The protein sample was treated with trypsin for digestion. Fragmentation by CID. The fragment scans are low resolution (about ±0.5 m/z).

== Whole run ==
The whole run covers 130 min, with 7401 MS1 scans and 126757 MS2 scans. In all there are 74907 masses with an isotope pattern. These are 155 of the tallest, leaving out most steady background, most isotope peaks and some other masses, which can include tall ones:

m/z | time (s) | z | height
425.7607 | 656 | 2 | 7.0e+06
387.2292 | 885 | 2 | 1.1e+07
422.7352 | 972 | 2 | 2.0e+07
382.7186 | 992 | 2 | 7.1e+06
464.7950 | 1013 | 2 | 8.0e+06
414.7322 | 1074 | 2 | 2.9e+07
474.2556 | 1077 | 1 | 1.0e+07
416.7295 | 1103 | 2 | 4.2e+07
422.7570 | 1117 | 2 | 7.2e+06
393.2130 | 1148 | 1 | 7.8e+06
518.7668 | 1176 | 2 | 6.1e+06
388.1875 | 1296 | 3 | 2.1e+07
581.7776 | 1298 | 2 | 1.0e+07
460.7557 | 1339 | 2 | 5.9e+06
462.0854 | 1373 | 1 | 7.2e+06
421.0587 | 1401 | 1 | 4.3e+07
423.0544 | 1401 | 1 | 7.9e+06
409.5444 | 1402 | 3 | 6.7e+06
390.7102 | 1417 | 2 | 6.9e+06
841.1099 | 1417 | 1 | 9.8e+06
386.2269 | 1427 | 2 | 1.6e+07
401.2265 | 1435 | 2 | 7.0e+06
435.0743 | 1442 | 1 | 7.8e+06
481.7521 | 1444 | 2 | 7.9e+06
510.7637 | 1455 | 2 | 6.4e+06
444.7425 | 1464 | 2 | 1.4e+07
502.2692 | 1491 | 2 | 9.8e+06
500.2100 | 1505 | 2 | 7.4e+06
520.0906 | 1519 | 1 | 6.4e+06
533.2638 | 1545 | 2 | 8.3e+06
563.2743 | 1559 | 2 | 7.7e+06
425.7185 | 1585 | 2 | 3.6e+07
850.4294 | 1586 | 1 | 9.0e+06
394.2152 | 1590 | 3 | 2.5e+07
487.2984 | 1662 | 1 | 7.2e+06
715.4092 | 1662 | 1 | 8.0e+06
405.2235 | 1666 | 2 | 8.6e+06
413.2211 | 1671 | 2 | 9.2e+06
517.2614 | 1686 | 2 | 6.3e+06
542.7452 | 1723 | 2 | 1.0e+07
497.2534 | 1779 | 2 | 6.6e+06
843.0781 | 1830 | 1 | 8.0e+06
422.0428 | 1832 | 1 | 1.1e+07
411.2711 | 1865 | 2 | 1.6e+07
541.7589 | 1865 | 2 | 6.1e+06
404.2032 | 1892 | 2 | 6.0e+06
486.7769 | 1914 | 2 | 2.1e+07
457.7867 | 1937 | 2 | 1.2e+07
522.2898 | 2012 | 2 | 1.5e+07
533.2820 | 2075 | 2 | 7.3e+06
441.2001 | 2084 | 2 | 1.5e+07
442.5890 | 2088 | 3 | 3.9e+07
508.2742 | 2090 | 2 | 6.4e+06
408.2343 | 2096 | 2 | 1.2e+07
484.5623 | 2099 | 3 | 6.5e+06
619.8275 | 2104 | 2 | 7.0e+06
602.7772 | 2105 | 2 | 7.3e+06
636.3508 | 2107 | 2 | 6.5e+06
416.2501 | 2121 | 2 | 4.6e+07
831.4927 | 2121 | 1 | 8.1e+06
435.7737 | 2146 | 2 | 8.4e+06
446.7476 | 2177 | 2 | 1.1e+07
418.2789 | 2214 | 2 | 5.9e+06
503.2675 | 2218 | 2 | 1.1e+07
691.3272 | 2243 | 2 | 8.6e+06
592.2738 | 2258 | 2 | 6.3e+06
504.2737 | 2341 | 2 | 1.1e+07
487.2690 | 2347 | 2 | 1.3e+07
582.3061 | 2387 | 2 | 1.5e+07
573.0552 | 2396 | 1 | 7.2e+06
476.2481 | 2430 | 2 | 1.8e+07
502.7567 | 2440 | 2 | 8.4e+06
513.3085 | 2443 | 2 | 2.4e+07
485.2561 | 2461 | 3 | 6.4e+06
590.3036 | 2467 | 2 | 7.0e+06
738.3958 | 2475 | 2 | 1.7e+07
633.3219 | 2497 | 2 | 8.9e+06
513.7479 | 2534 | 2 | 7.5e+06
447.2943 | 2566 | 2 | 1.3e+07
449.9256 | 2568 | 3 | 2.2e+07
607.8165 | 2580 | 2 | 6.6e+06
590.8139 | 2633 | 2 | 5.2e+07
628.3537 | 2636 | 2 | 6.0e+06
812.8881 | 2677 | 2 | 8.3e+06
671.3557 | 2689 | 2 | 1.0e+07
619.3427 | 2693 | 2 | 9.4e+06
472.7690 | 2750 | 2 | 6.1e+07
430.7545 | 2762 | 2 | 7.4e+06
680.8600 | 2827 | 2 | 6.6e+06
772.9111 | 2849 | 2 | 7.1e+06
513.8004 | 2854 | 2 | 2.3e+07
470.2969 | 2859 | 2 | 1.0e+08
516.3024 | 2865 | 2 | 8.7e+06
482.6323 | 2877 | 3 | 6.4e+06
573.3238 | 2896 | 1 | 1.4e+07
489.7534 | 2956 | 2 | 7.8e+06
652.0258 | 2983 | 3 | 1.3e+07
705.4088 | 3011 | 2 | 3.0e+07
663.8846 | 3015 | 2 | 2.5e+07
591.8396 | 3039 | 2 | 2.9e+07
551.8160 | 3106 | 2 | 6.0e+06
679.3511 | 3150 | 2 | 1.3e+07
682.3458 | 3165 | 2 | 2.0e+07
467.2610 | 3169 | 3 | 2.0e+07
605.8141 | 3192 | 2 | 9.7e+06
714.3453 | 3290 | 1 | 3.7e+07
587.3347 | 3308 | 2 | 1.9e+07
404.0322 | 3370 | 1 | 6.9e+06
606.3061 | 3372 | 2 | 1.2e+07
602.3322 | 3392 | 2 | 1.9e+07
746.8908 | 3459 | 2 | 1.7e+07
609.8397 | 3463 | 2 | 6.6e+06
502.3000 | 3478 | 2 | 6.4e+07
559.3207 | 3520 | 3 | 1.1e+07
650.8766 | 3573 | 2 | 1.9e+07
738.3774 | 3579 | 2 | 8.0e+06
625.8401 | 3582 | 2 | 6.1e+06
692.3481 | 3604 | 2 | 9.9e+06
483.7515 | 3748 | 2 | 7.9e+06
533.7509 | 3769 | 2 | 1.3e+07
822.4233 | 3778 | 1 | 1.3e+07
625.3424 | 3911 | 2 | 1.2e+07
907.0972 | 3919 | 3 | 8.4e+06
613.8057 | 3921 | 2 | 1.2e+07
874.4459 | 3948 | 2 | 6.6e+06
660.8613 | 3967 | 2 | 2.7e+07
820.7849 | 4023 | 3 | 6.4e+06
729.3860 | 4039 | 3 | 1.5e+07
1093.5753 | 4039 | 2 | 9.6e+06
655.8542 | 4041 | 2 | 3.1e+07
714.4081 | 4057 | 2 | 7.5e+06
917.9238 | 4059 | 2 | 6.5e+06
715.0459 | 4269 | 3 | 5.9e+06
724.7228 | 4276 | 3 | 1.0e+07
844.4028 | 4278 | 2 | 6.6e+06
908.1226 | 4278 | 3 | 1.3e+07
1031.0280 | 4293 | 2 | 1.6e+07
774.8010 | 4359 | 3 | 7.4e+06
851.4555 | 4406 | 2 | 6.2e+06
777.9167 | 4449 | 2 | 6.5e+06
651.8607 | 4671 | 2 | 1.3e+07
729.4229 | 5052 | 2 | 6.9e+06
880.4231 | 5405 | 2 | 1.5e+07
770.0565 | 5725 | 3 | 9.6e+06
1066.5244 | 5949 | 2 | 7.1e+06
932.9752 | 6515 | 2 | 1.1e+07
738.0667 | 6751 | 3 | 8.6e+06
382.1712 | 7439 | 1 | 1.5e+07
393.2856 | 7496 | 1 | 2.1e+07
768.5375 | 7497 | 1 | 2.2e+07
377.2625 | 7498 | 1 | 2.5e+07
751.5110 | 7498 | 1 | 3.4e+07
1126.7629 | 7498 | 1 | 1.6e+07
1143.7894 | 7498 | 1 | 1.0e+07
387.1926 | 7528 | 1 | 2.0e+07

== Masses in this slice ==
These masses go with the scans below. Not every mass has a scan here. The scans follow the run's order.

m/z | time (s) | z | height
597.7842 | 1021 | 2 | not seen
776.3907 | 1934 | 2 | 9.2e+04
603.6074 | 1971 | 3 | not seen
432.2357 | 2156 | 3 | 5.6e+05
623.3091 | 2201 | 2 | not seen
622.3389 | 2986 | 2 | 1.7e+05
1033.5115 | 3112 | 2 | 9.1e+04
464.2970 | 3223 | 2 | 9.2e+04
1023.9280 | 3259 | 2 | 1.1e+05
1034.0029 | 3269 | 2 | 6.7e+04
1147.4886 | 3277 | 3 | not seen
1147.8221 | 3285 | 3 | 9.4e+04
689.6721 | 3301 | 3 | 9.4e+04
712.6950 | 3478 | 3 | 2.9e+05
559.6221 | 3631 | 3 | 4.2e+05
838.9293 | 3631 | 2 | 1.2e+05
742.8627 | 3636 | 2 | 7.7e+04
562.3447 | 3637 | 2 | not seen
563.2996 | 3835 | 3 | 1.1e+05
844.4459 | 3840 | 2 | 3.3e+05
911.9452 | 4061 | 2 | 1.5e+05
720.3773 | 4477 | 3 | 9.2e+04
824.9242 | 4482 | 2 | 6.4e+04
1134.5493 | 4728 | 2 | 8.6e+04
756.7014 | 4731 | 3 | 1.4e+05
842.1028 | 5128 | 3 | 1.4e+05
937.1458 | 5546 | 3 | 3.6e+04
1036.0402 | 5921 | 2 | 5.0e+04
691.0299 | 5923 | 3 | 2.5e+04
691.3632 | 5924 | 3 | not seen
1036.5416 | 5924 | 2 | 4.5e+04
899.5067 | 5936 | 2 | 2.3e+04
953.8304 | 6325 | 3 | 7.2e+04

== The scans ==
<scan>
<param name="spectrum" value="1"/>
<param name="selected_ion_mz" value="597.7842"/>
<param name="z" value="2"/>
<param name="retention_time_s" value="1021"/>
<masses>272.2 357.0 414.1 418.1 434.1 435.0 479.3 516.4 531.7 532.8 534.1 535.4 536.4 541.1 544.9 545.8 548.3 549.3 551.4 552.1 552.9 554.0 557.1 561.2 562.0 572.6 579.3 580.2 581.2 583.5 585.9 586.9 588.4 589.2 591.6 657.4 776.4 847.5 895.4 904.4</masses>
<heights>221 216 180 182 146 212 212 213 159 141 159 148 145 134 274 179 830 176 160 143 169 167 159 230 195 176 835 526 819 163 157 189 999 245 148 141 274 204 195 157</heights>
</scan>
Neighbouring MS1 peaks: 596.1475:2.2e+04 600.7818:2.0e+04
Call: MSGAATNTSTPR via the M+1 peak
Reliability: fair, 70%
Lower-ranked matches: anything else (speculative, 30%)
Labelled peaks: y2 272.2; b5 418.1; y11^2 531.7; y5 561.2; precursor-H2O^2 588.4; y7 776.4; y8 847.5; b10-H2O 904.4

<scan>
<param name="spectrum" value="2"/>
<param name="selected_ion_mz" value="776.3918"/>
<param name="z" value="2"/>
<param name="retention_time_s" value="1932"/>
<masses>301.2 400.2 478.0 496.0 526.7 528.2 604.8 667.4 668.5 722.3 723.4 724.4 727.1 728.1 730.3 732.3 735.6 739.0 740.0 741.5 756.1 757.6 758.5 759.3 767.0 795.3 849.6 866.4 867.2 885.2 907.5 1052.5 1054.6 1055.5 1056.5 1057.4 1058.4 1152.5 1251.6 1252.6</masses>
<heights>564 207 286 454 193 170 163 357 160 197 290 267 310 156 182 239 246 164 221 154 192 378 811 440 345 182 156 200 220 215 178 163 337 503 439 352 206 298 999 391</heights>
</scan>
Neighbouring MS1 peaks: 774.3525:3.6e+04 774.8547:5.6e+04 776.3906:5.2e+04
Call: GAGAADDQAGAPAVVPGK
Reliability: good, 90%
Labelled peaks: y3 301.2; y4 400.2; y7 667.4; y7 isotope 668.5; y17-H2O^2 739.0; precursor-H2O^2 767.0; y9 795.3; y10 866.4; b11-H2O 867.2; b11 885.2; b14 1152.5; b15 1251.6; b15 isotope 1252.6

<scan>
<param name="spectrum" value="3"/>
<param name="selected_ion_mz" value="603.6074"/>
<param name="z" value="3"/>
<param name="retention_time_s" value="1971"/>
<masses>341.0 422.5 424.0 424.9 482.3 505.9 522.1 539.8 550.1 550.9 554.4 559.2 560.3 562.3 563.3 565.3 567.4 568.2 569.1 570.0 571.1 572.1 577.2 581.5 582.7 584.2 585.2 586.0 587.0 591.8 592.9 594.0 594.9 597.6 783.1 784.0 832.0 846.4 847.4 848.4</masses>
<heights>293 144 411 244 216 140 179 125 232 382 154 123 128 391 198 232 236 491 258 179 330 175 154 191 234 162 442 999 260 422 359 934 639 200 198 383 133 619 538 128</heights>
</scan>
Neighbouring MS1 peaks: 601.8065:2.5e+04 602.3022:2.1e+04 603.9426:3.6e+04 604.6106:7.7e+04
Call: DKPHEC[Carbamidomethyl]PVC[Carbamidomethyl]TQYFK
Reliability: firm, 99%
Labelled peaks: b3 341.0; b8^2 482.3; b12^3 505.9; y8^2 522.1; b9^2 562.3; y13^3 565.3; y4 585.2; precursor-H2O^3 597.6; y12^2 783.1; b13^2 832.0; y6 846.4

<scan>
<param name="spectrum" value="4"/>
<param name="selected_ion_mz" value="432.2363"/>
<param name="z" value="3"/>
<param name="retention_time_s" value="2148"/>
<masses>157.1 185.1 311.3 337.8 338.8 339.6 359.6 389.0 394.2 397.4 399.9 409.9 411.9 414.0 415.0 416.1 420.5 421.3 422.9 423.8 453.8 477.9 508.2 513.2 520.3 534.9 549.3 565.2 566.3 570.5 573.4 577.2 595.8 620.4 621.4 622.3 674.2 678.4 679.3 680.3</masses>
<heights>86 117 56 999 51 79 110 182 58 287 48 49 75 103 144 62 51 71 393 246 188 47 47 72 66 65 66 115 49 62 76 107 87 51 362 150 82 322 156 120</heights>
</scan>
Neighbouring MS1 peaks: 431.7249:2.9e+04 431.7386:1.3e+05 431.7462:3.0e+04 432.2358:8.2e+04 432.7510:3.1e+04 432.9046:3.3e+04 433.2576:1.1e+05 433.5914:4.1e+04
Call: VTHAVLPGMVDR
Reliability: firm, 99%
Labelled peaks: y1-H2O 157.1; b6^2 311.3; y6^2 337.8; b7^2 359.6; y3 389.0; y7^2 394.2; b9^2 453.8; b5 508.2; y4 520.3; y5 577.2; b6 621.4; b6 isotope 622.3; y6 674.2

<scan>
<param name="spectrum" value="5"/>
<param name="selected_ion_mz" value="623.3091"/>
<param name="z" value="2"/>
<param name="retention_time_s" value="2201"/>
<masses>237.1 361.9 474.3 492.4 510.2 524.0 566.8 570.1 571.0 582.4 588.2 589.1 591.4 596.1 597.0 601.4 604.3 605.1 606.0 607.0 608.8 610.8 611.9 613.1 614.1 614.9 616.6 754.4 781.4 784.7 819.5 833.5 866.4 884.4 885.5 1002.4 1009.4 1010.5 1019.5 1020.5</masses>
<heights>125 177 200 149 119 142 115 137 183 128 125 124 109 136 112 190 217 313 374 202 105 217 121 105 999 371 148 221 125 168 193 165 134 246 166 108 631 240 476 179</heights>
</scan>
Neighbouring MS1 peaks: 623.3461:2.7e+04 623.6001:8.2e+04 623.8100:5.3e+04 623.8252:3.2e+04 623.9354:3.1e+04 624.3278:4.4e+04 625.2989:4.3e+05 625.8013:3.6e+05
Call: HVDISSDFTPK
Reliability: firm, 99%
Labelled peaks: b2 237.1; y4-H2O 474.3; y4 492.4; precursor-H2O^2 614.1; b7 754.4; y7 781.4; b9 1002.4; y9 1009.4; y9 isotope 1010.5

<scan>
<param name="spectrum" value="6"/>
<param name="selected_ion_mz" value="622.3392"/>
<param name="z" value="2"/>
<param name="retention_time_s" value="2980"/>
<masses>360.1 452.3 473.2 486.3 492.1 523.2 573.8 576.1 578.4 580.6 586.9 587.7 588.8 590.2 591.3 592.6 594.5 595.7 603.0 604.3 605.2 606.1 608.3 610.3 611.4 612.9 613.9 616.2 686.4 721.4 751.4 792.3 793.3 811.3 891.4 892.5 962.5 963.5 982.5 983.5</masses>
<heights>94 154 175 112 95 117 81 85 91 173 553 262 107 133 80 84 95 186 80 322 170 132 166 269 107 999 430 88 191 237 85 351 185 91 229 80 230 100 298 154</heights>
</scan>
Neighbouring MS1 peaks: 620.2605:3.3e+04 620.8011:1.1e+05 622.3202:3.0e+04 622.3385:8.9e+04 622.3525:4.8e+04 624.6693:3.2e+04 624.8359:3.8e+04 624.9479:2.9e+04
Call: APIAVAINEMSK
Reliability: firm, 99%
Labelled peaks: b5 452.3; b6 523.2; y11^2 586.9; y5 608.3; precursor-H2O^2 612.9; y6 721.4; y7 792.3; y7 isotope 793.3; y8 891.4; y8 isotope 892.5; y9 962.5; y9 isotope 963.5; a10 982.5

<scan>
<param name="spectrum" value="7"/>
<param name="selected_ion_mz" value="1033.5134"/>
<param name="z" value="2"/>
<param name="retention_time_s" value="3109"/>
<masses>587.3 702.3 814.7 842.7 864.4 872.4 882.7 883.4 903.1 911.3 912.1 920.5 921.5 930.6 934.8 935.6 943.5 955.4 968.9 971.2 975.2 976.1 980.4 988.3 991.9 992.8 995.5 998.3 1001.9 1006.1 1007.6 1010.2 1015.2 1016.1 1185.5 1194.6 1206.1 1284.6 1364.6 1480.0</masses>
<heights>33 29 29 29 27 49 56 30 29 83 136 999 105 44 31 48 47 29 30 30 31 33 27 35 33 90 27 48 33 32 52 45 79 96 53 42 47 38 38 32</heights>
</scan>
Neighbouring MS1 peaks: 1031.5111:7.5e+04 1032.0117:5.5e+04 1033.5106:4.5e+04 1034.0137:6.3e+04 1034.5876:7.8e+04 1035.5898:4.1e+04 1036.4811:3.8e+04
Call: ILPNGTGEVNQAGIDYYNK
Reliability: firm, 99%
Labelled peaks: y4 587.3; y5 702.3; b9-NH3 864.4; y7 872.4; y17^2 920.5; y8 943.5; b10 995.5; y10 1185.5; b12 1194.6; y11 1284.6

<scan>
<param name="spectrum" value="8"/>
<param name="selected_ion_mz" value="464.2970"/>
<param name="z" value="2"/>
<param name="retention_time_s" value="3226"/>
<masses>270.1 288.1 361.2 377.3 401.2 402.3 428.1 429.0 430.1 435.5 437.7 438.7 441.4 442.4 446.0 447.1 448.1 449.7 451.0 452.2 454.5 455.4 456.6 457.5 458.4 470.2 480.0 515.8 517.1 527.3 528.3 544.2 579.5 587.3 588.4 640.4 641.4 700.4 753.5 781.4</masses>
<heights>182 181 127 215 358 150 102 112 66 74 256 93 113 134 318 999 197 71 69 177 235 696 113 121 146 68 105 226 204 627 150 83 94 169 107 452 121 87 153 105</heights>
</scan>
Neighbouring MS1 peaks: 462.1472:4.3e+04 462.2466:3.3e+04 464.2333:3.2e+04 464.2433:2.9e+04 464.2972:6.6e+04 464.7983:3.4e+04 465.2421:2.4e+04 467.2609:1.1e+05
Call: SSILGPLIK
Reliability: firm, 99%
Labelled peaks: b3-H2O 270.1; b3 288.1; y7^2 377.3; b4 401.2; precursor-H2O^2 455.4; y4 470.2; y5 527.3; y5 isotope 528.3; y6 640.4; y6 isotope 641.4; y7 753.5; b8 781.4

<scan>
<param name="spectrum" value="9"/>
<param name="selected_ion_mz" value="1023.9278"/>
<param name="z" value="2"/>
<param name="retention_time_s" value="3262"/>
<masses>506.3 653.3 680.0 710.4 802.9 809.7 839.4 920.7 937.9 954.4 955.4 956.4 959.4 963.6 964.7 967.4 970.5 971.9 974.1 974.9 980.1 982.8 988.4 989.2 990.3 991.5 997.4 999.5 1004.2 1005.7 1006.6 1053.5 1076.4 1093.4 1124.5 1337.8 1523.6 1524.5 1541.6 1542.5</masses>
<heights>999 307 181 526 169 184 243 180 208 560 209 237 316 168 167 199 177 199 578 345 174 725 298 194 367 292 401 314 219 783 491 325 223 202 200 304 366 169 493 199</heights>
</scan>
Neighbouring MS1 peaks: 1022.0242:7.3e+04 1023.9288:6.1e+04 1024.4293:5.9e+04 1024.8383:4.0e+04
Call: ATMTC[Carbamidomethyl]DENAVDEGFPYAR
Reliability: firm, 99%
Labelled peaks: y4 506.3; y5 653.3; y6 710.4; y7 839.4; y16^2 937.9; y8 954.4; y8 isotope 955.4; y17^2 988.4; y9 1053.5; b10-NH3 1076.4; b10 1093.4; y10 1124.5; b14-H2O 1523.6; b14 1541.6; b14 isotope 1542.5

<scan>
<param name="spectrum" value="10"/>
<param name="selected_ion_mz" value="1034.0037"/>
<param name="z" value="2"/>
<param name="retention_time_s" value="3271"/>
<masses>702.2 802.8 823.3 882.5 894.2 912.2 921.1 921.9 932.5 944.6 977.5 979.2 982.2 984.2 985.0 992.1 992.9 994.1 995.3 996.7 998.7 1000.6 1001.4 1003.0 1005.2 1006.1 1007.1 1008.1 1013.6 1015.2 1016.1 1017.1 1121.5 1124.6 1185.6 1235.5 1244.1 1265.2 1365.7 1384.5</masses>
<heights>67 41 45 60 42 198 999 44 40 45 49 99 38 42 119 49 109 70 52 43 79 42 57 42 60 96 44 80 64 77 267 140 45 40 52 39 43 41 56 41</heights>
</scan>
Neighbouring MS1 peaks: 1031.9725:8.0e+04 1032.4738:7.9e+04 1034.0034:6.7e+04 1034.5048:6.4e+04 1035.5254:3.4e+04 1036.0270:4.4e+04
Call: ILPN[Deamidated]GTGEVNQAGIDYYNK
Reliability: fair, 70%
Lower-ranked matches: anything else (speculative, 30%)
Labelled peaks: y5 702.2; b9 882.5; y17-H2O^2 912.2; y17^2 921.1; y18^2 977.5; b11 1124.6; y10 1185.6; b13-NH3 1235.5; b14 1365.7

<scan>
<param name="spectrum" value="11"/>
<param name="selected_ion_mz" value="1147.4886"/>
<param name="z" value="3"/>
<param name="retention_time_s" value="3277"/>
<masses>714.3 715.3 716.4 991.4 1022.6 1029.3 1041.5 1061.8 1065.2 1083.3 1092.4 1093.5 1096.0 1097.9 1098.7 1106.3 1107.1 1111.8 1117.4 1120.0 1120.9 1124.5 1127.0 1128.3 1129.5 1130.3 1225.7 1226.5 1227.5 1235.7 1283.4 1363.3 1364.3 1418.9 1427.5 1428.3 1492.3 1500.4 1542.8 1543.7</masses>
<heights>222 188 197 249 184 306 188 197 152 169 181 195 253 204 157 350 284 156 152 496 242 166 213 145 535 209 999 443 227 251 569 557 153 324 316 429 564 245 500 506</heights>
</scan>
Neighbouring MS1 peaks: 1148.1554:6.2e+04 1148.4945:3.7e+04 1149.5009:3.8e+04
Call: SGIVTEEC[Carbamidomethyl]DPYFDQTGC[Carbamidomethyl]QHPGC[Carbamidomethyl]EPAYPTPK
Reliability: good, 90%
Labelled peaks: b7 716.4; b9 991.4; y21^2 1225.7; y22^2 1283.4; y23^2 1363.3; b25^2 1418.9; y24^2 1427.5; y25^2 1492.3; b26^2 1500.4; y26^2 1542.8

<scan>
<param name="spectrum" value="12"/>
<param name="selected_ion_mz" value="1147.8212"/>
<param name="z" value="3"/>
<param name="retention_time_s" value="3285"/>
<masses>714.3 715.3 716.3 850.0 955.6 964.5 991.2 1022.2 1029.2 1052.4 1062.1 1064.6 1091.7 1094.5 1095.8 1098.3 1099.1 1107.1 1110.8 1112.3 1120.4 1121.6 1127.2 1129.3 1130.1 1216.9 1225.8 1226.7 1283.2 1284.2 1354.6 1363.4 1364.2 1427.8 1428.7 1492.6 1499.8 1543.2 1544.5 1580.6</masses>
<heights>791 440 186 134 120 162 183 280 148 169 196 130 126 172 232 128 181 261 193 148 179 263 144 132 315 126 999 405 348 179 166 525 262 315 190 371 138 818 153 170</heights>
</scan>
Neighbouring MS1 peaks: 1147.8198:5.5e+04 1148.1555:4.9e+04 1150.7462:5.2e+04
Call: SGIVTEEC[Carbamidomethyl]DPYFDQTGC[Carbamidomethyl]QHPGC[Carbamidomethyl]EPAYPTPK via the M+1 peak
Reliability: good, 90%
Labelled peaks: y15^2 850.0; y17^2 964.5; b9 991.2; y18^2 1022.2; y9 or y27^3 1062.1; y19^2 1095.8; y21^2 1225.8; y22^2 1283.2; y23^2 1363.4; y24^2 1427.8; b26^2 1499.8

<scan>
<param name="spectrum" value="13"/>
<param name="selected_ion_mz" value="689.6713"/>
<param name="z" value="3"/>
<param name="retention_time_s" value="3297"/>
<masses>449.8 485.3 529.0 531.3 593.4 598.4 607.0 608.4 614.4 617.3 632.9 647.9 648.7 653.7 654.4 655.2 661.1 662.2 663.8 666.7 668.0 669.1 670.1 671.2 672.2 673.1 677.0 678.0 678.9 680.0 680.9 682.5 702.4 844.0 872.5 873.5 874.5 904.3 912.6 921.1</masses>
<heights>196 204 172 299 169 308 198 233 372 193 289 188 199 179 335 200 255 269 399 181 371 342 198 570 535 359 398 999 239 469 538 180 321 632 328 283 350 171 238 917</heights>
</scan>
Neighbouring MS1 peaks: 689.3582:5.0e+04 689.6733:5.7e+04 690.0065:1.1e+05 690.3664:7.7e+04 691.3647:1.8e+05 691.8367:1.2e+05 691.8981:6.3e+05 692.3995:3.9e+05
Call: no peptide assigned

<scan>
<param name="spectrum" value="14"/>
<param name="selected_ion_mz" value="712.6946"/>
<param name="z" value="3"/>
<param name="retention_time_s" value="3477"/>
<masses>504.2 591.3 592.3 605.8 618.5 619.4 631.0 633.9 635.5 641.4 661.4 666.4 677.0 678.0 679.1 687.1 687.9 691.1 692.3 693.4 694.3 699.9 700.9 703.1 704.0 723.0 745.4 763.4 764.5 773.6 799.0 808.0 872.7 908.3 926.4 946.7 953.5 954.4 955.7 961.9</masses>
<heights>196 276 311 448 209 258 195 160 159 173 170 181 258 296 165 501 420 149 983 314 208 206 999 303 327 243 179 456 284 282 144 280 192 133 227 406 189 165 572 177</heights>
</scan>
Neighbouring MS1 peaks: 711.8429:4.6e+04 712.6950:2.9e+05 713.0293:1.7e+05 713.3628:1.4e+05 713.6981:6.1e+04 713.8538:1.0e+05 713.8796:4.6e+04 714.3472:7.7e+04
Call: LLFNNHTIQEYATSETVR
Reliability: good, 90%
Labelled peaks: y4 504.2; y5 591.3; y10^2 592.3; b10^2 605.8; b11^2 687.1; y6 692.3; y6 isotope 693.4; b12^2 723.0; y7-H2O 745.4; y7 763.4; y7 isotope 764.5; b13^2 773.6; b14-H2O^2 808.0; y8 926.4; b8 953.5; y16^2 955.7

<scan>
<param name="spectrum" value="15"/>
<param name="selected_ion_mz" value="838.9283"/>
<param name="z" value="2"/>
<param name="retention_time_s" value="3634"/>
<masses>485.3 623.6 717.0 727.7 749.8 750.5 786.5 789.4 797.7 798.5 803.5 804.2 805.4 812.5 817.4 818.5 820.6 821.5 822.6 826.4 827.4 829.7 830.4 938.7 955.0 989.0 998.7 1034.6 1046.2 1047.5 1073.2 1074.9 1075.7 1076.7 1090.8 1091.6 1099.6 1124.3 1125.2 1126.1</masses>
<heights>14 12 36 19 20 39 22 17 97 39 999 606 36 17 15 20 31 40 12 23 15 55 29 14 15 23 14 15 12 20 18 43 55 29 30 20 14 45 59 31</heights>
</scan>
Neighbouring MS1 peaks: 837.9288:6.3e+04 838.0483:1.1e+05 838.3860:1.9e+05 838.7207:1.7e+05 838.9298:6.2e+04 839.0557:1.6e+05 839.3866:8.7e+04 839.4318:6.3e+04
Call: EDADFTWEVVKPLK
Reliability: good, 90%
Labelled peaks: y12^2 717.0

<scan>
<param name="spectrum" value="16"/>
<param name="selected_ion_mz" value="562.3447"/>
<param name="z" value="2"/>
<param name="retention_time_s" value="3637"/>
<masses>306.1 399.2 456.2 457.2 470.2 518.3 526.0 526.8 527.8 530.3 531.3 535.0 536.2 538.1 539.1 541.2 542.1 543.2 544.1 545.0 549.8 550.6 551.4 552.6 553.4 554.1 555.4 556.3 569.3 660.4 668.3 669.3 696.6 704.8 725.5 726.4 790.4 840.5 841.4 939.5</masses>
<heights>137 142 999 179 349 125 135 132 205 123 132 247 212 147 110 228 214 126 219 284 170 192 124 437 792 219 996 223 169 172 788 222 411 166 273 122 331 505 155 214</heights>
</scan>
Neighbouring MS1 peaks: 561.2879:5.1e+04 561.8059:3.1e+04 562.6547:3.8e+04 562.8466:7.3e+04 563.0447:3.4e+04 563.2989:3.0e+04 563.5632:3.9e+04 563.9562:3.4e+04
Call: ALVDGIVPAIR
Reliability: firm, 99%
Labelled peaks: b4 399.2; y4 or b5 456.2; y9^2 470.2; y10^2 526.8; precursor-H2O^2 553.4; y5 555.4; y5 isotope 556.3; b6 569.3; y6 or b7 668.3; y7 725.5; y7 isotope 726.4; y8 840.5; y8 isotope 841.4; y9 939.5

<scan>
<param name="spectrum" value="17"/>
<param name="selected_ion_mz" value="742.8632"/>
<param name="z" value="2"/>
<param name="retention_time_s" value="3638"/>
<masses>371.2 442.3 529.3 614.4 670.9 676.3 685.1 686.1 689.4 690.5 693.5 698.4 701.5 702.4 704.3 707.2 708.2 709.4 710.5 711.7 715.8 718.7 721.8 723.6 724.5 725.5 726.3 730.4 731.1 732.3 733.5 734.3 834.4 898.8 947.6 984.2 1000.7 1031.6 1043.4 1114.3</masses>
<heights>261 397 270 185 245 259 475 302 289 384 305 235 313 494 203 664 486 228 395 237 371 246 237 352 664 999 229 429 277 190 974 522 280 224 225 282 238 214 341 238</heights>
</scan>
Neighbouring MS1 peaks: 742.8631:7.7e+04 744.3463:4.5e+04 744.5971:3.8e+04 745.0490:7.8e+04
Call: GGYMEITGFSAPVR
Reliability: firm, 99%
Labelled peaks: y3 371.2; y4 442.3; y5 529.3; y6 676.3; y7 733.5; y8 834.4; y9 947.6; b10 1043.4; b11 1114.3

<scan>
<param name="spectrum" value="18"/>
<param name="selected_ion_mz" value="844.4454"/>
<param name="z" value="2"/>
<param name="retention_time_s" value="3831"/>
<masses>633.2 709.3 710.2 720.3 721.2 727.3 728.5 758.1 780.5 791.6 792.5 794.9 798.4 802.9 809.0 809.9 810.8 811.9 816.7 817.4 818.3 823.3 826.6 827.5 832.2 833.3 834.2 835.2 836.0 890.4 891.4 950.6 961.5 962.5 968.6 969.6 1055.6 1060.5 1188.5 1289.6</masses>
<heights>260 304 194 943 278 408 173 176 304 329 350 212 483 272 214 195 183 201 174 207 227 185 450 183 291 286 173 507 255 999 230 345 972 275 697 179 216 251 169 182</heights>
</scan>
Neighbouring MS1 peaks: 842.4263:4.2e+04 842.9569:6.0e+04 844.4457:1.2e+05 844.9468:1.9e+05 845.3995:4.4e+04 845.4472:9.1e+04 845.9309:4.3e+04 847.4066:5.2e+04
Call: ATLLTQVAGLSEEEAR
Reliability: firm, 99%
Labelled peaks: y5 633.2; b7-H2O 709.3; y6 720.3; y6 isotope 721.2; b7 727.3; b7 isotope 728.5; b8 798.4; y15^2 809.0; precursor-H2O^2 835.2; y8 890.4; y8 isotope 891.4; b10-H2O 950.6; y9 961.5; y9 isotope 962.5; b10 968.6; b10 isotope 969.6; b11 1055.6; y10 1060.5; y11 1188.5; y12 1289.6

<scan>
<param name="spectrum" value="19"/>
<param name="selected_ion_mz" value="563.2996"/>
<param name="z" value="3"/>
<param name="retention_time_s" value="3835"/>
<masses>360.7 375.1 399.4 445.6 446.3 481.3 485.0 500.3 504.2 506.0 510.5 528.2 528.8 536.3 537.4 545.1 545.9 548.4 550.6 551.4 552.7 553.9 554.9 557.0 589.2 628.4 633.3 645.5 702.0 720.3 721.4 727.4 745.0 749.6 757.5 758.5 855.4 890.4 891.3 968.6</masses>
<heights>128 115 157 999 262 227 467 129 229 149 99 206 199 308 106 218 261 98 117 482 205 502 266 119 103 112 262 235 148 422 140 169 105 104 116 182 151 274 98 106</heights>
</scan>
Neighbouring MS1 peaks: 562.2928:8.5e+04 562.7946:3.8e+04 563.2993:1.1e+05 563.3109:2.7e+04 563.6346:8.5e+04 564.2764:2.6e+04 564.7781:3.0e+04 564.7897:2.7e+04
The same neutral mass as scan 18, in a different charge state and at about the same time. Shared peaks include that scan's b7, b10, y5, y6 and y8.
Call: ATLLTQVAGLSEEEAR
Reliability: firm, 99%
Labelled peaks: y6^2 360.7; y3 375.1; y8^2 445.6; y9^2 481.3; b10^2 485.0; b5 500.3; y4 504.2; b6 628.4; y5 633.3; y12^2 645.5; y13^2 702.0; y6 720.3; y6 isotope 721.4; b7 727.4; b15^2 757.5; y14^2 758.5; b9 855.4; y8 890.4; y8 isotope 891.3; b10 968.6

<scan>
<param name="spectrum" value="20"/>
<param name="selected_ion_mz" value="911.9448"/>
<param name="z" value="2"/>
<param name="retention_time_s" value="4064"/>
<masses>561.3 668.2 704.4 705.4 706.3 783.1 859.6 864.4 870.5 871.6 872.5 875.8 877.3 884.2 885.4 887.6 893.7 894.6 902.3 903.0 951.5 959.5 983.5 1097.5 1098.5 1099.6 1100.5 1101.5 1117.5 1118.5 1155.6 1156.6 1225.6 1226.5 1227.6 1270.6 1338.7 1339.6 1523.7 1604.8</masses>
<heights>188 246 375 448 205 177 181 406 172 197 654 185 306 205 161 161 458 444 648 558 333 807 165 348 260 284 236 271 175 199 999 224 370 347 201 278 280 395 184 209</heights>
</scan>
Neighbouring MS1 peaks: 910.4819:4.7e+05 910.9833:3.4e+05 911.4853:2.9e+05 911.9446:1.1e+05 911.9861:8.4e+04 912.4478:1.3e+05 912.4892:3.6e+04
Call: EFFEDPVSPTIDATVR
Reliability: good, 90%
Labelled peaks: y5 561.3; b5 668.2; b7 864.4; y8 872.5; precursor-H2O^2 903.0; b8 951.5; y9 959.5; y11 1155.6; y11 isotope 1156.6; y12 1270.6

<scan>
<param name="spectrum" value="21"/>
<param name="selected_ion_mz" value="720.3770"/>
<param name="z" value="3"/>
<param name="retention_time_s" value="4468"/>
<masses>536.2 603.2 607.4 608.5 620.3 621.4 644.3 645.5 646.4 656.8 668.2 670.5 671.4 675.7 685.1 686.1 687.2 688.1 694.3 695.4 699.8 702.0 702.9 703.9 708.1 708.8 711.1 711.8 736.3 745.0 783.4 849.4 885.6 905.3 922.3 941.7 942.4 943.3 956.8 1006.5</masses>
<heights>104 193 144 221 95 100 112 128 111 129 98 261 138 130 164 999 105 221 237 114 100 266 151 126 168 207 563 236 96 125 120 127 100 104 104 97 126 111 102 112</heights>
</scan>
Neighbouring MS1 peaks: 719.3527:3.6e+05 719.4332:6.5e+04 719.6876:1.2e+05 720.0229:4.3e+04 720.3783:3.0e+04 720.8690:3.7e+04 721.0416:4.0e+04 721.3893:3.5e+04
Call: SVQQQVLESNPVLEAFGNAK via the M+1 peak
Reliability: good, 90%
Labelled peaks: y5 536.2; y6 607.4; b13^2 711.8; y7 736.3; y14^2 745.0; b7 783.4; y8 849.4; b16^2 885.6; b19^2 1006.5

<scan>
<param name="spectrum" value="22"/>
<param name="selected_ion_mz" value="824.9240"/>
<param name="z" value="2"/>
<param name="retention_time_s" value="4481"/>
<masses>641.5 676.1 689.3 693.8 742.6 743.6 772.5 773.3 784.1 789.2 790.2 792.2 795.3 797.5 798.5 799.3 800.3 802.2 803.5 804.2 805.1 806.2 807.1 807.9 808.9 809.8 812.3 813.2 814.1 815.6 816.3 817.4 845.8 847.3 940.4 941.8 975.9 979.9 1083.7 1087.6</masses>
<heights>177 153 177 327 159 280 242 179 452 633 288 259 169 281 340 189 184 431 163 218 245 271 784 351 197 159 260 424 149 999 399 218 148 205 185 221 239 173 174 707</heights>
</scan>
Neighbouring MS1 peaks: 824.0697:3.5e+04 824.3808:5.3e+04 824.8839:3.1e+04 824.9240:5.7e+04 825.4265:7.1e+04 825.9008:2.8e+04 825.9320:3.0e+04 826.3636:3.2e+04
Call: no reliable match

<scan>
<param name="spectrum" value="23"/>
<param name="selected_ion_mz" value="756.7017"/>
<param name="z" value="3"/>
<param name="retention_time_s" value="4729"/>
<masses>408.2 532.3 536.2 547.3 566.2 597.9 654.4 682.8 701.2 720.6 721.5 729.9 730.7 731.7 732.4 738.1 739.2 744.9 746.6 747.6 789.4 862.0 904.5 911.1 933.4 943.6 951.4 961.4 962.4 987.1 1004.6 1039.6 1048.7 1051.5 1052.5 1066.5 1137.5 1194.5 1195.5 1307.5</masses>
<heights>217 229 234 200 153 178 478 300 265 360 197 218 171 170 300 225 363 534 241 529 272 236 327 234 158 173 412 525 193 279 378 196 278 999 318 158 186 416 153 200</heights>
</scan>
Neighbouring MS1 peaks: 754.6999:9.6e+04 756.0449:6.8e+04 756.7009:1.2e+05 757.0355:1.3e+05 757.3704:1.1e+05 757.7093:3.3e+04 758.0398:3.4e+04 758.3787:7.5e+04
Call: TAFGAVFDAADAGLGDGPVQFNK
Reliability: firm, 99%
Labelled peaks: y3 408.2; y4 536.2; b6 547.3; y11^2 566.2; b13^2 597.9; b14^2 654.4; b15^2 682.8; y6 732.4; y7 789.4; y8 904.5; y18^2 911.1; b10-H2O 933.4; b10 951.4; y9 961.4; y9 isotope 962.4; b21^2 1004.6; y21-H2O^2 1039.6; y21^2 1048.7; b11 1066.5; b12 1137.5; b13 1194.5; b13 isotope 1195.5; b14 1307.5

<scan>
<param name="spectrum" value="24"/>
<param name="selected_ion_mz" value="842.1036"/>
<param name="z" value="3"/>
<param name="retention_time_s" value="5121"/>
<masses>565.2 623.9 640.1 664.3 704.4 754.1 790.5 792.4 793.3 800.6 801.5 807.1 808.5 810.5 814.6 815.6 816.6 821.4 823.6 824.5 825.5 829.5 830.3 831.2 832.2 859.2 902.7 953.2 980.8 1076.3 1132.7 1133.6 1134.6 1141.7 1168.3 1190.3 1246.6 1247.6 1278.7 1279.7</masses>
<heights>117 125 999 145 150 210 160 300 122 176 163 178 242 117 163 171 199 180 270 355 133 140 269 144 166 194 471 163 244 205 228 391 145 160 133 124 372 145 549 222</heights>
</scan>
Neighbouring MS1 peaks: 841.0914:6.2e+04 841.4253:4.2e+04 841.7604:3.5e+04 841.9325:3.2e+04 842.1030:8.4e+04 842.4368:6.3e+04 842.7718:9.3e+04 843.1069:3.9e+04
Call: LSNYAATSPEVLPEFLQVEAFAK
Reliability: good, 90%
Labelled peaks: y5 565.2; b12^2 623.9; y11^2 640.1; y6 664.3; y7 792.4; y7 isotope 793.3; b8 808.5; y14^2 or b15^2 810.5; y15^2 859.2; y16^2 902.7; y17^2 953.2; b18^2 980.8; b11 1133.6; b11 isotope 1134.6; b12 1246.6; b12 isotope 1247.6; y11 1278.7; y11 isotope 1279.7

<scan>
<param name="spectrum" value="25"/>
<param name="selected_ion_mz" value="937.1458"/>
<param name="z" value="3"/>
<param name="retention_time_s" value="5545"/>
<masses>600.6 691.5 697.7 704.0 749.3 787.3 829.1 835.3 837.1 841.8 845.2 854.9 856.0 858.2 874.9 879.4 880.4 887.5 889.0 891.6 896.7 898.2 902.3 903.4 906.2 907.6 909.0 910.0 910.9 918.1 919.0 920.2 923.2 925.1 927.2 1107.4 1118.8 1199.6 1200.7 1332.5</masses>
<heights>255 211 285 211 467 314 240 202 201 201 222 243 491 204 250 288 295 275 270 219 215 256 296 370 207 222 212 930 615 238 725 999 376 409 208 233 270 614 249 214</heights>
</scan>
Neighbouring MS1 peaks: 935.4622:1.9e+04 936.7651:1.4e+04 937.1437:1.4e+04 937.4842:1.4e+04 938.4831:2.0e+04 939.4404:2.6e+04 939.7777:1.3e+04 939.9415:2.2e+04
Call: IFQAIDVEHNGC[Carbamidomethyl]ILPEELWDALVK
Reliability: good, 90%
Labelled peaks: y10^2 600.6; b13^2 749.3; b7 787.3; b15^2 854.9; y15^2 879.4; b16-H2O^2 910.0; b16^2 919.0; y10 1199.6; y10 isotope 1200.7; b23^2 1332.5

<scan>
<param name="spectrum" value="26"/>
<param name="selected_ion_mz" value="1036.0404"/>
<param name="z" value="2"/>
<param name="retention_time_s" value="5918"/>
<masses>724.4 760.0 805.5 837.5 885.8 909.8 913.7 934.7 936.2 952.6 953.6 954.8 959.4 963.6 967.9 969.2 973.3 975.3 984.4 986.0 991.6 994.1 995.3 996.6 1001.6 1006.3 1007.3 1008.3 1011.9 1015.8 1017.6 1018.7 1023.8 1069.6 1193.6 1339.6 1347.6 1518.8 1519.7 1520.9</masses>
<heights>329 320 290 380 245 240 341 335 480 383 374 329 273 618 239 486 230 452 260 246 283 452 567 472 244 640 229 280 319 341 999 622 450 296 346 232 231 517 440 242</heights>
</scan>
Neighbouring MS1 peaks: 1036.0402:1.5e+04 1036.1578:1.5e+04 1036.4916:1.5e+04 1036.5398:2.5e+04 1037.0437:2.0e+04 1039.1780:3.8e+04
Call: YIFEPIDGLADLYLSVSR
Reliability: good, 90%
Labelled peaks: y6 724.4; y14^2 760.0; y7 837.5; y8 952.6; y17^2 954.8; y9 1023.8; y11 1193.6; b12 1347.6; y14 1518.8; y14 isotope 1519.7

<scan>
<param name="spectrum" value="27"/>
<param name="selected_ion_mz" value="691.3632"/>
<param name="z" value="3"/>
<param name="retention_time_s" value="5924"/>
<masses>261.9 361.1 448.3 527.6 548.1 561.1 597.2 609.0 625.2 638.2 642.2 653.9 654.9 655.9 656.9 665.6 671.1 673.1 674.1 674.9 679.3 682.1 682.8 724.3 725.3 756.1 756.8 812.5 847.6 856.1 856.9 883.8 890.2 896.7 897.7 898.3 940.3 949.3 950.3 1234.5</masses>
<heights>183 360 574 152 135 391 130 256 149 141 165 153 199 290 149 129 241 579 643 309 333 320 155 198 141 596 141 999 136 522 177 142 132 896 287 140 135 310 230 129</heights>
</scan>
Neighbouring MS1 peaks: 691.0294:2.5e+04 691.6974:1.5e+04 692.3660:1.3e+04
Call: YIFEPIDGLADLYLSVSR via the M+1 peak
Reliability: firm, 99%
Labelled peaks: y2 261.9; y3 361.1; y4 448.3; y5 561.1; y11^2 597.2; y12^2 654.9; b12^2 674.1; y6 724.3; b13^2 756.1; b14^2 812.5; b15^2 856.1; y16^2 898.3; b17^2 949.3; b11 1234.5

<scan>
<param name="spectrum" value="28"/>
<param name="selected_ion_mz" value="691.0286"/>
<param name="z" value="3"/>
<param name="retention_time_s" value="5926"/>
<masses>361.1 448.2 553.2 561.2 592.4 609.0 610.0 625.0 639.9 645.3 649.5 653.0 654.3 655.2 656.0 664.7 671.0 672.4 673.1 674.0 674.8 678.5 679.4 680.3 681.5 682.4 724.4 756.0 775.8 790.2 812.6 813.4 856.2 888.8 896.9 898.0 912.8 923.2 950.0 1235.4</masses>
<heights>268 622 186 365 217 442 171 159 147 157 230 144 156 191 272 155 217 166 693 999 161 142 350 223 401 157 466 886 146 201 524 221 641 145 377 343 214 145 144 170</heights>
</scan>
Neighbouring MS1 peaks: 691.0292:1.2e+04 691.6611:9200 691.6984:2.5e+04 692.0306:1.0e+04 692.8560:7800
Call: YIFEPIDGLADLYLSVSR
Reliability: good, 90%
Labelled peaks: y3 361.1; y4 448.2; b4 553.2; y5 561.2; b11-H2O^2 609.0; y12^2 655.2; b12^2 674.0; y6 724.4; b13^2 756.0; b14^2 812.6; b15^2 856.2

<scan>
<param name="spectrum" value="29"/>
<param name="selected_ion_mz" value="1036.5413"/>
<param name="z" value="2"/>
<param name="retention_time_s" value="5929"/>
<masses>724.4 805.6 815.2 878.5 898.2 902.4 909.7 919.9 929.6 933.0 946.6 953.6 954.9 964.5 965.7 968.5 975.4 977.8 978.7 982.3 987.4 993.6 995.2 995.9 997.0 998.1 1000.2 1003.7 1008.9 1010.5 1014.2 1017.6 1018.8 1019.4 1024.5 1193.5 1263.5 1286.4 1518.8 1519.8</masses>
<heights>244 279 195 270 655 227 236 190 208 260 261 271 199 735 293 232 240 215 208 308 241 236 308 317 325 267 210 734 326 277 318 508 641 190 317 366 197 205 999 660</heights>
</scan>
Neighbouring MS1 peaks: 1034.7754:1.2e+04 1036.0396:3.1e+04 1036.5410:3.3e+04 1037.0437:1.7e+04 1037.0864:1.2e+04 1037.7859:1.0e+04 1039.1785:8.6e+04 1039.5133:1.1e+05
Call: YIFEPIDGLADLYLSVSR via the M+1 peak
Reliability: tentative, 45%
Lower-ranked matches: anything else (tentative, 55%)
Labelled peaks: y6 724.4; b7 878.5; y16^2 898.2; y11 1193.5; y14 1518.8; y14 isotope 1519.8

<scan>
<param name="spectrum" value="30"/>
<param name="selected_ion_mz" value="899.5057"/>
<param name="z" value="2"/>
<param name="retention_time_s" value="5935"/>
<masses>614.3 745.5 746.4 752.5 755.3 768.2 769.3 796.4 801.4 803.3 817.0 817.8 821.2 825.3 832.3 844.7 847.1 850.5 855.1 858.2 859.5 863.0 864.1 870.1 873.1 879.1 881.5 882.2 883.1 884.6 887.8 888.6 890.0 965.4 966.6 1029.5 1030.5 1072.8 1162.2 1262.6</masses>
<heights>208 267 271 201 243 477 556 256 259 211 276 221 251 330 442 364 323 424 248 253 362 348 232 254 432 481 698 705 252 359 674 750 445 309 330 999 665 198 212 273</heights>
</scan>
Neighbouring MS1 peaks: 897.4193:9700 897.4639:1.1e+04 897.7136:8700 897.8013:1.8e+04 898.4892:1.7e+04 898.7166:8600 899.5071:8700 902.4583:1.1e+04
Call: no confident match

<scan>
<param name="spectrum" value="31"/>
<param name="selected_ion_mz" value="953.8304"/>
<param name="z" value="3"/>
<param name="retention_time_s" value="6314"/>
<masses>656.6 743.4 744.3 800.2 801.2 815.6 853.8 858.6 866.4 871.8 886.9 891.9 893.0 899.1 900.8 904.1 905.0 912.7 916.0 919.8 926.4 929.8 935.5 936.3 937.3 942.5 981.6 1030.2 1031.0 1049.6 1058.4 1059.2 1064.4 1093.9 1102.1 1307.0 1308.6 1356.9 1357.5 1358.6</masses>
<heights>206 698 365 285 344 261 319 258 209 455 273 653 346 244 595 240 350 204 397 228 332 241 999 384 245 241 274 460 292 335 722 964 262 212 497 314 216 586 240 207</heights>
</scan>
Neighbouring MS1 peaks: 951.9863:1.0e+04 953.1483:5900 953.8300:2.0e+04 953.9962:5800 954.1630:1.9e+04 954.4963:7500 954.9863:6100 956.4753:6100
Call: DDVVTHILSGLGAGFFAVC[Carbamidomethyl]VGSPVDVVK via the M+1 peak
Reliability: good, 90%
Labelled peaks: y7 743.4; y7 isotope 744.3; y8 800.2; b16^2 815.6; y9 899.1; b18^2 900.8; b20^2 1030.2; y21-H2O^2 1031.0; b21^2 1058.4; y10 1059.2; b22^2 1102.1; b26^2 1307.0; b27^2 1356.9

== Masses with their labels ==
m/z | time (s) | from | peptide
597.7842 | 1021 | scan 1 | MSGAATNTSTPR via the M+1 peak (uncertain)
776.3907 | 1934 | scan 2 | GAGAADDQAGAPAVVPGK
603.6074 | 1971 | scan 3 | DKPHEC[Carbamidomethyl]PVC[Carbamidomethyl]TQYFK
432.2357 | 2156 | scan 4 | VTHAVLPGMVDR
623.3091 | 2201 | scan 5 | HVDISSDFTPK
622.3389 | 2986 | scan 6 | APIAVAINEMSK
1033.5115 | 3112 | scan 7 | ILPNGTGEVNQAGIDYYNK
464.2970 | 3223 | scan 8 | SSILGPLIK
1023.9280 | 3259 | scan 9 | ATMTC[Carbamidomethyl]DENAVDEGFPYAR
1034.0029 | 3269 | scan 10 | ILPN[Deamidated]GTGEVNQAGIDYYNK (uncertain)
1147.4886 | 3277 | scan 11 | SGIVTEEC[Carbamidomethyl]DPYFDQTGC[Carbamidomethyl]QHPGC[Carbamidomethyl]EPAYPTPK
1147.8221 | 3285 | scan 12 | SGIVTEEC[Carbamidomethyl]DPYFDQTGC[Carbamidomethyl]QHPGC[Carbamidomethyl]EPAYPTPK via the M+1 peak
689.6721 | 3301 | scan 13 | no label
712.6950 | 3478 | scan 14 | LLFNNHTIQEYATSETVR
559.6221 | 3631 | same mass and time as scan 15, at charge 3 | EDADFTWEVVKPLK
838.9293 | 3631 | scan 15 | EDADFTWEVVKPLK
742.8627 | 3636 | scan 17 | GGYMEITGFSAPVR
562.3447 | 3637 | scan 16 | ALVDGIVPAIR
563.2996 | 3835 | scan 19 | ATLLTQVAGLSEEEAR
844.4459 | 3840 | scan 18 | ATLLTQVAGLSEEEAR
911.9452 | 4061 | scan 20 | EFFEDPVSPTIDATVR
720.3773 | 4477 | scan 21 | SVQQQVLESNPVLEAFGNAK via the M+1 peak
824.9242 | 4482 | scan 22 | no label
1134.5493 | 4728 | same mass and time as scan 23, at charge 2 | TAFGAVFDAADAGLGDGPVQFNK
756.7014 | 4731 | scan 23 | TAFGAVFDAADAGLGDGPVQFNK
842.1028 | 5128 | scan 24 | LSNYAATSPEVLPEFLQVEAFAK
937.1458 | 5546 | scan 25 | IFQAIDVEHNGC[Carbamidomethyl]ILPEELWDALVK
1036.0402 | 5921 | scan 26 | YIFEPIDGLADLYLSVSR
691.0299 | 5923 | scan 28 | YIFEPIDGLADLYLSVSR
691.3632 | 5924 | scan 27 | YIFEPIDGLADLYLSVSR via the M+1 peak
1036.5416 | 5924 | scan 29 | YIFEPIDGLADLYLSVSR via the M+1 peak (only a guess)
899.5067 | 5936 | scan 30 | no label
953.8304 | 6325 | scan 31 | DDVVTHILSGLGAGFFAVC[Carbamidomethyl]VGSPVDVVK via the M+1 peak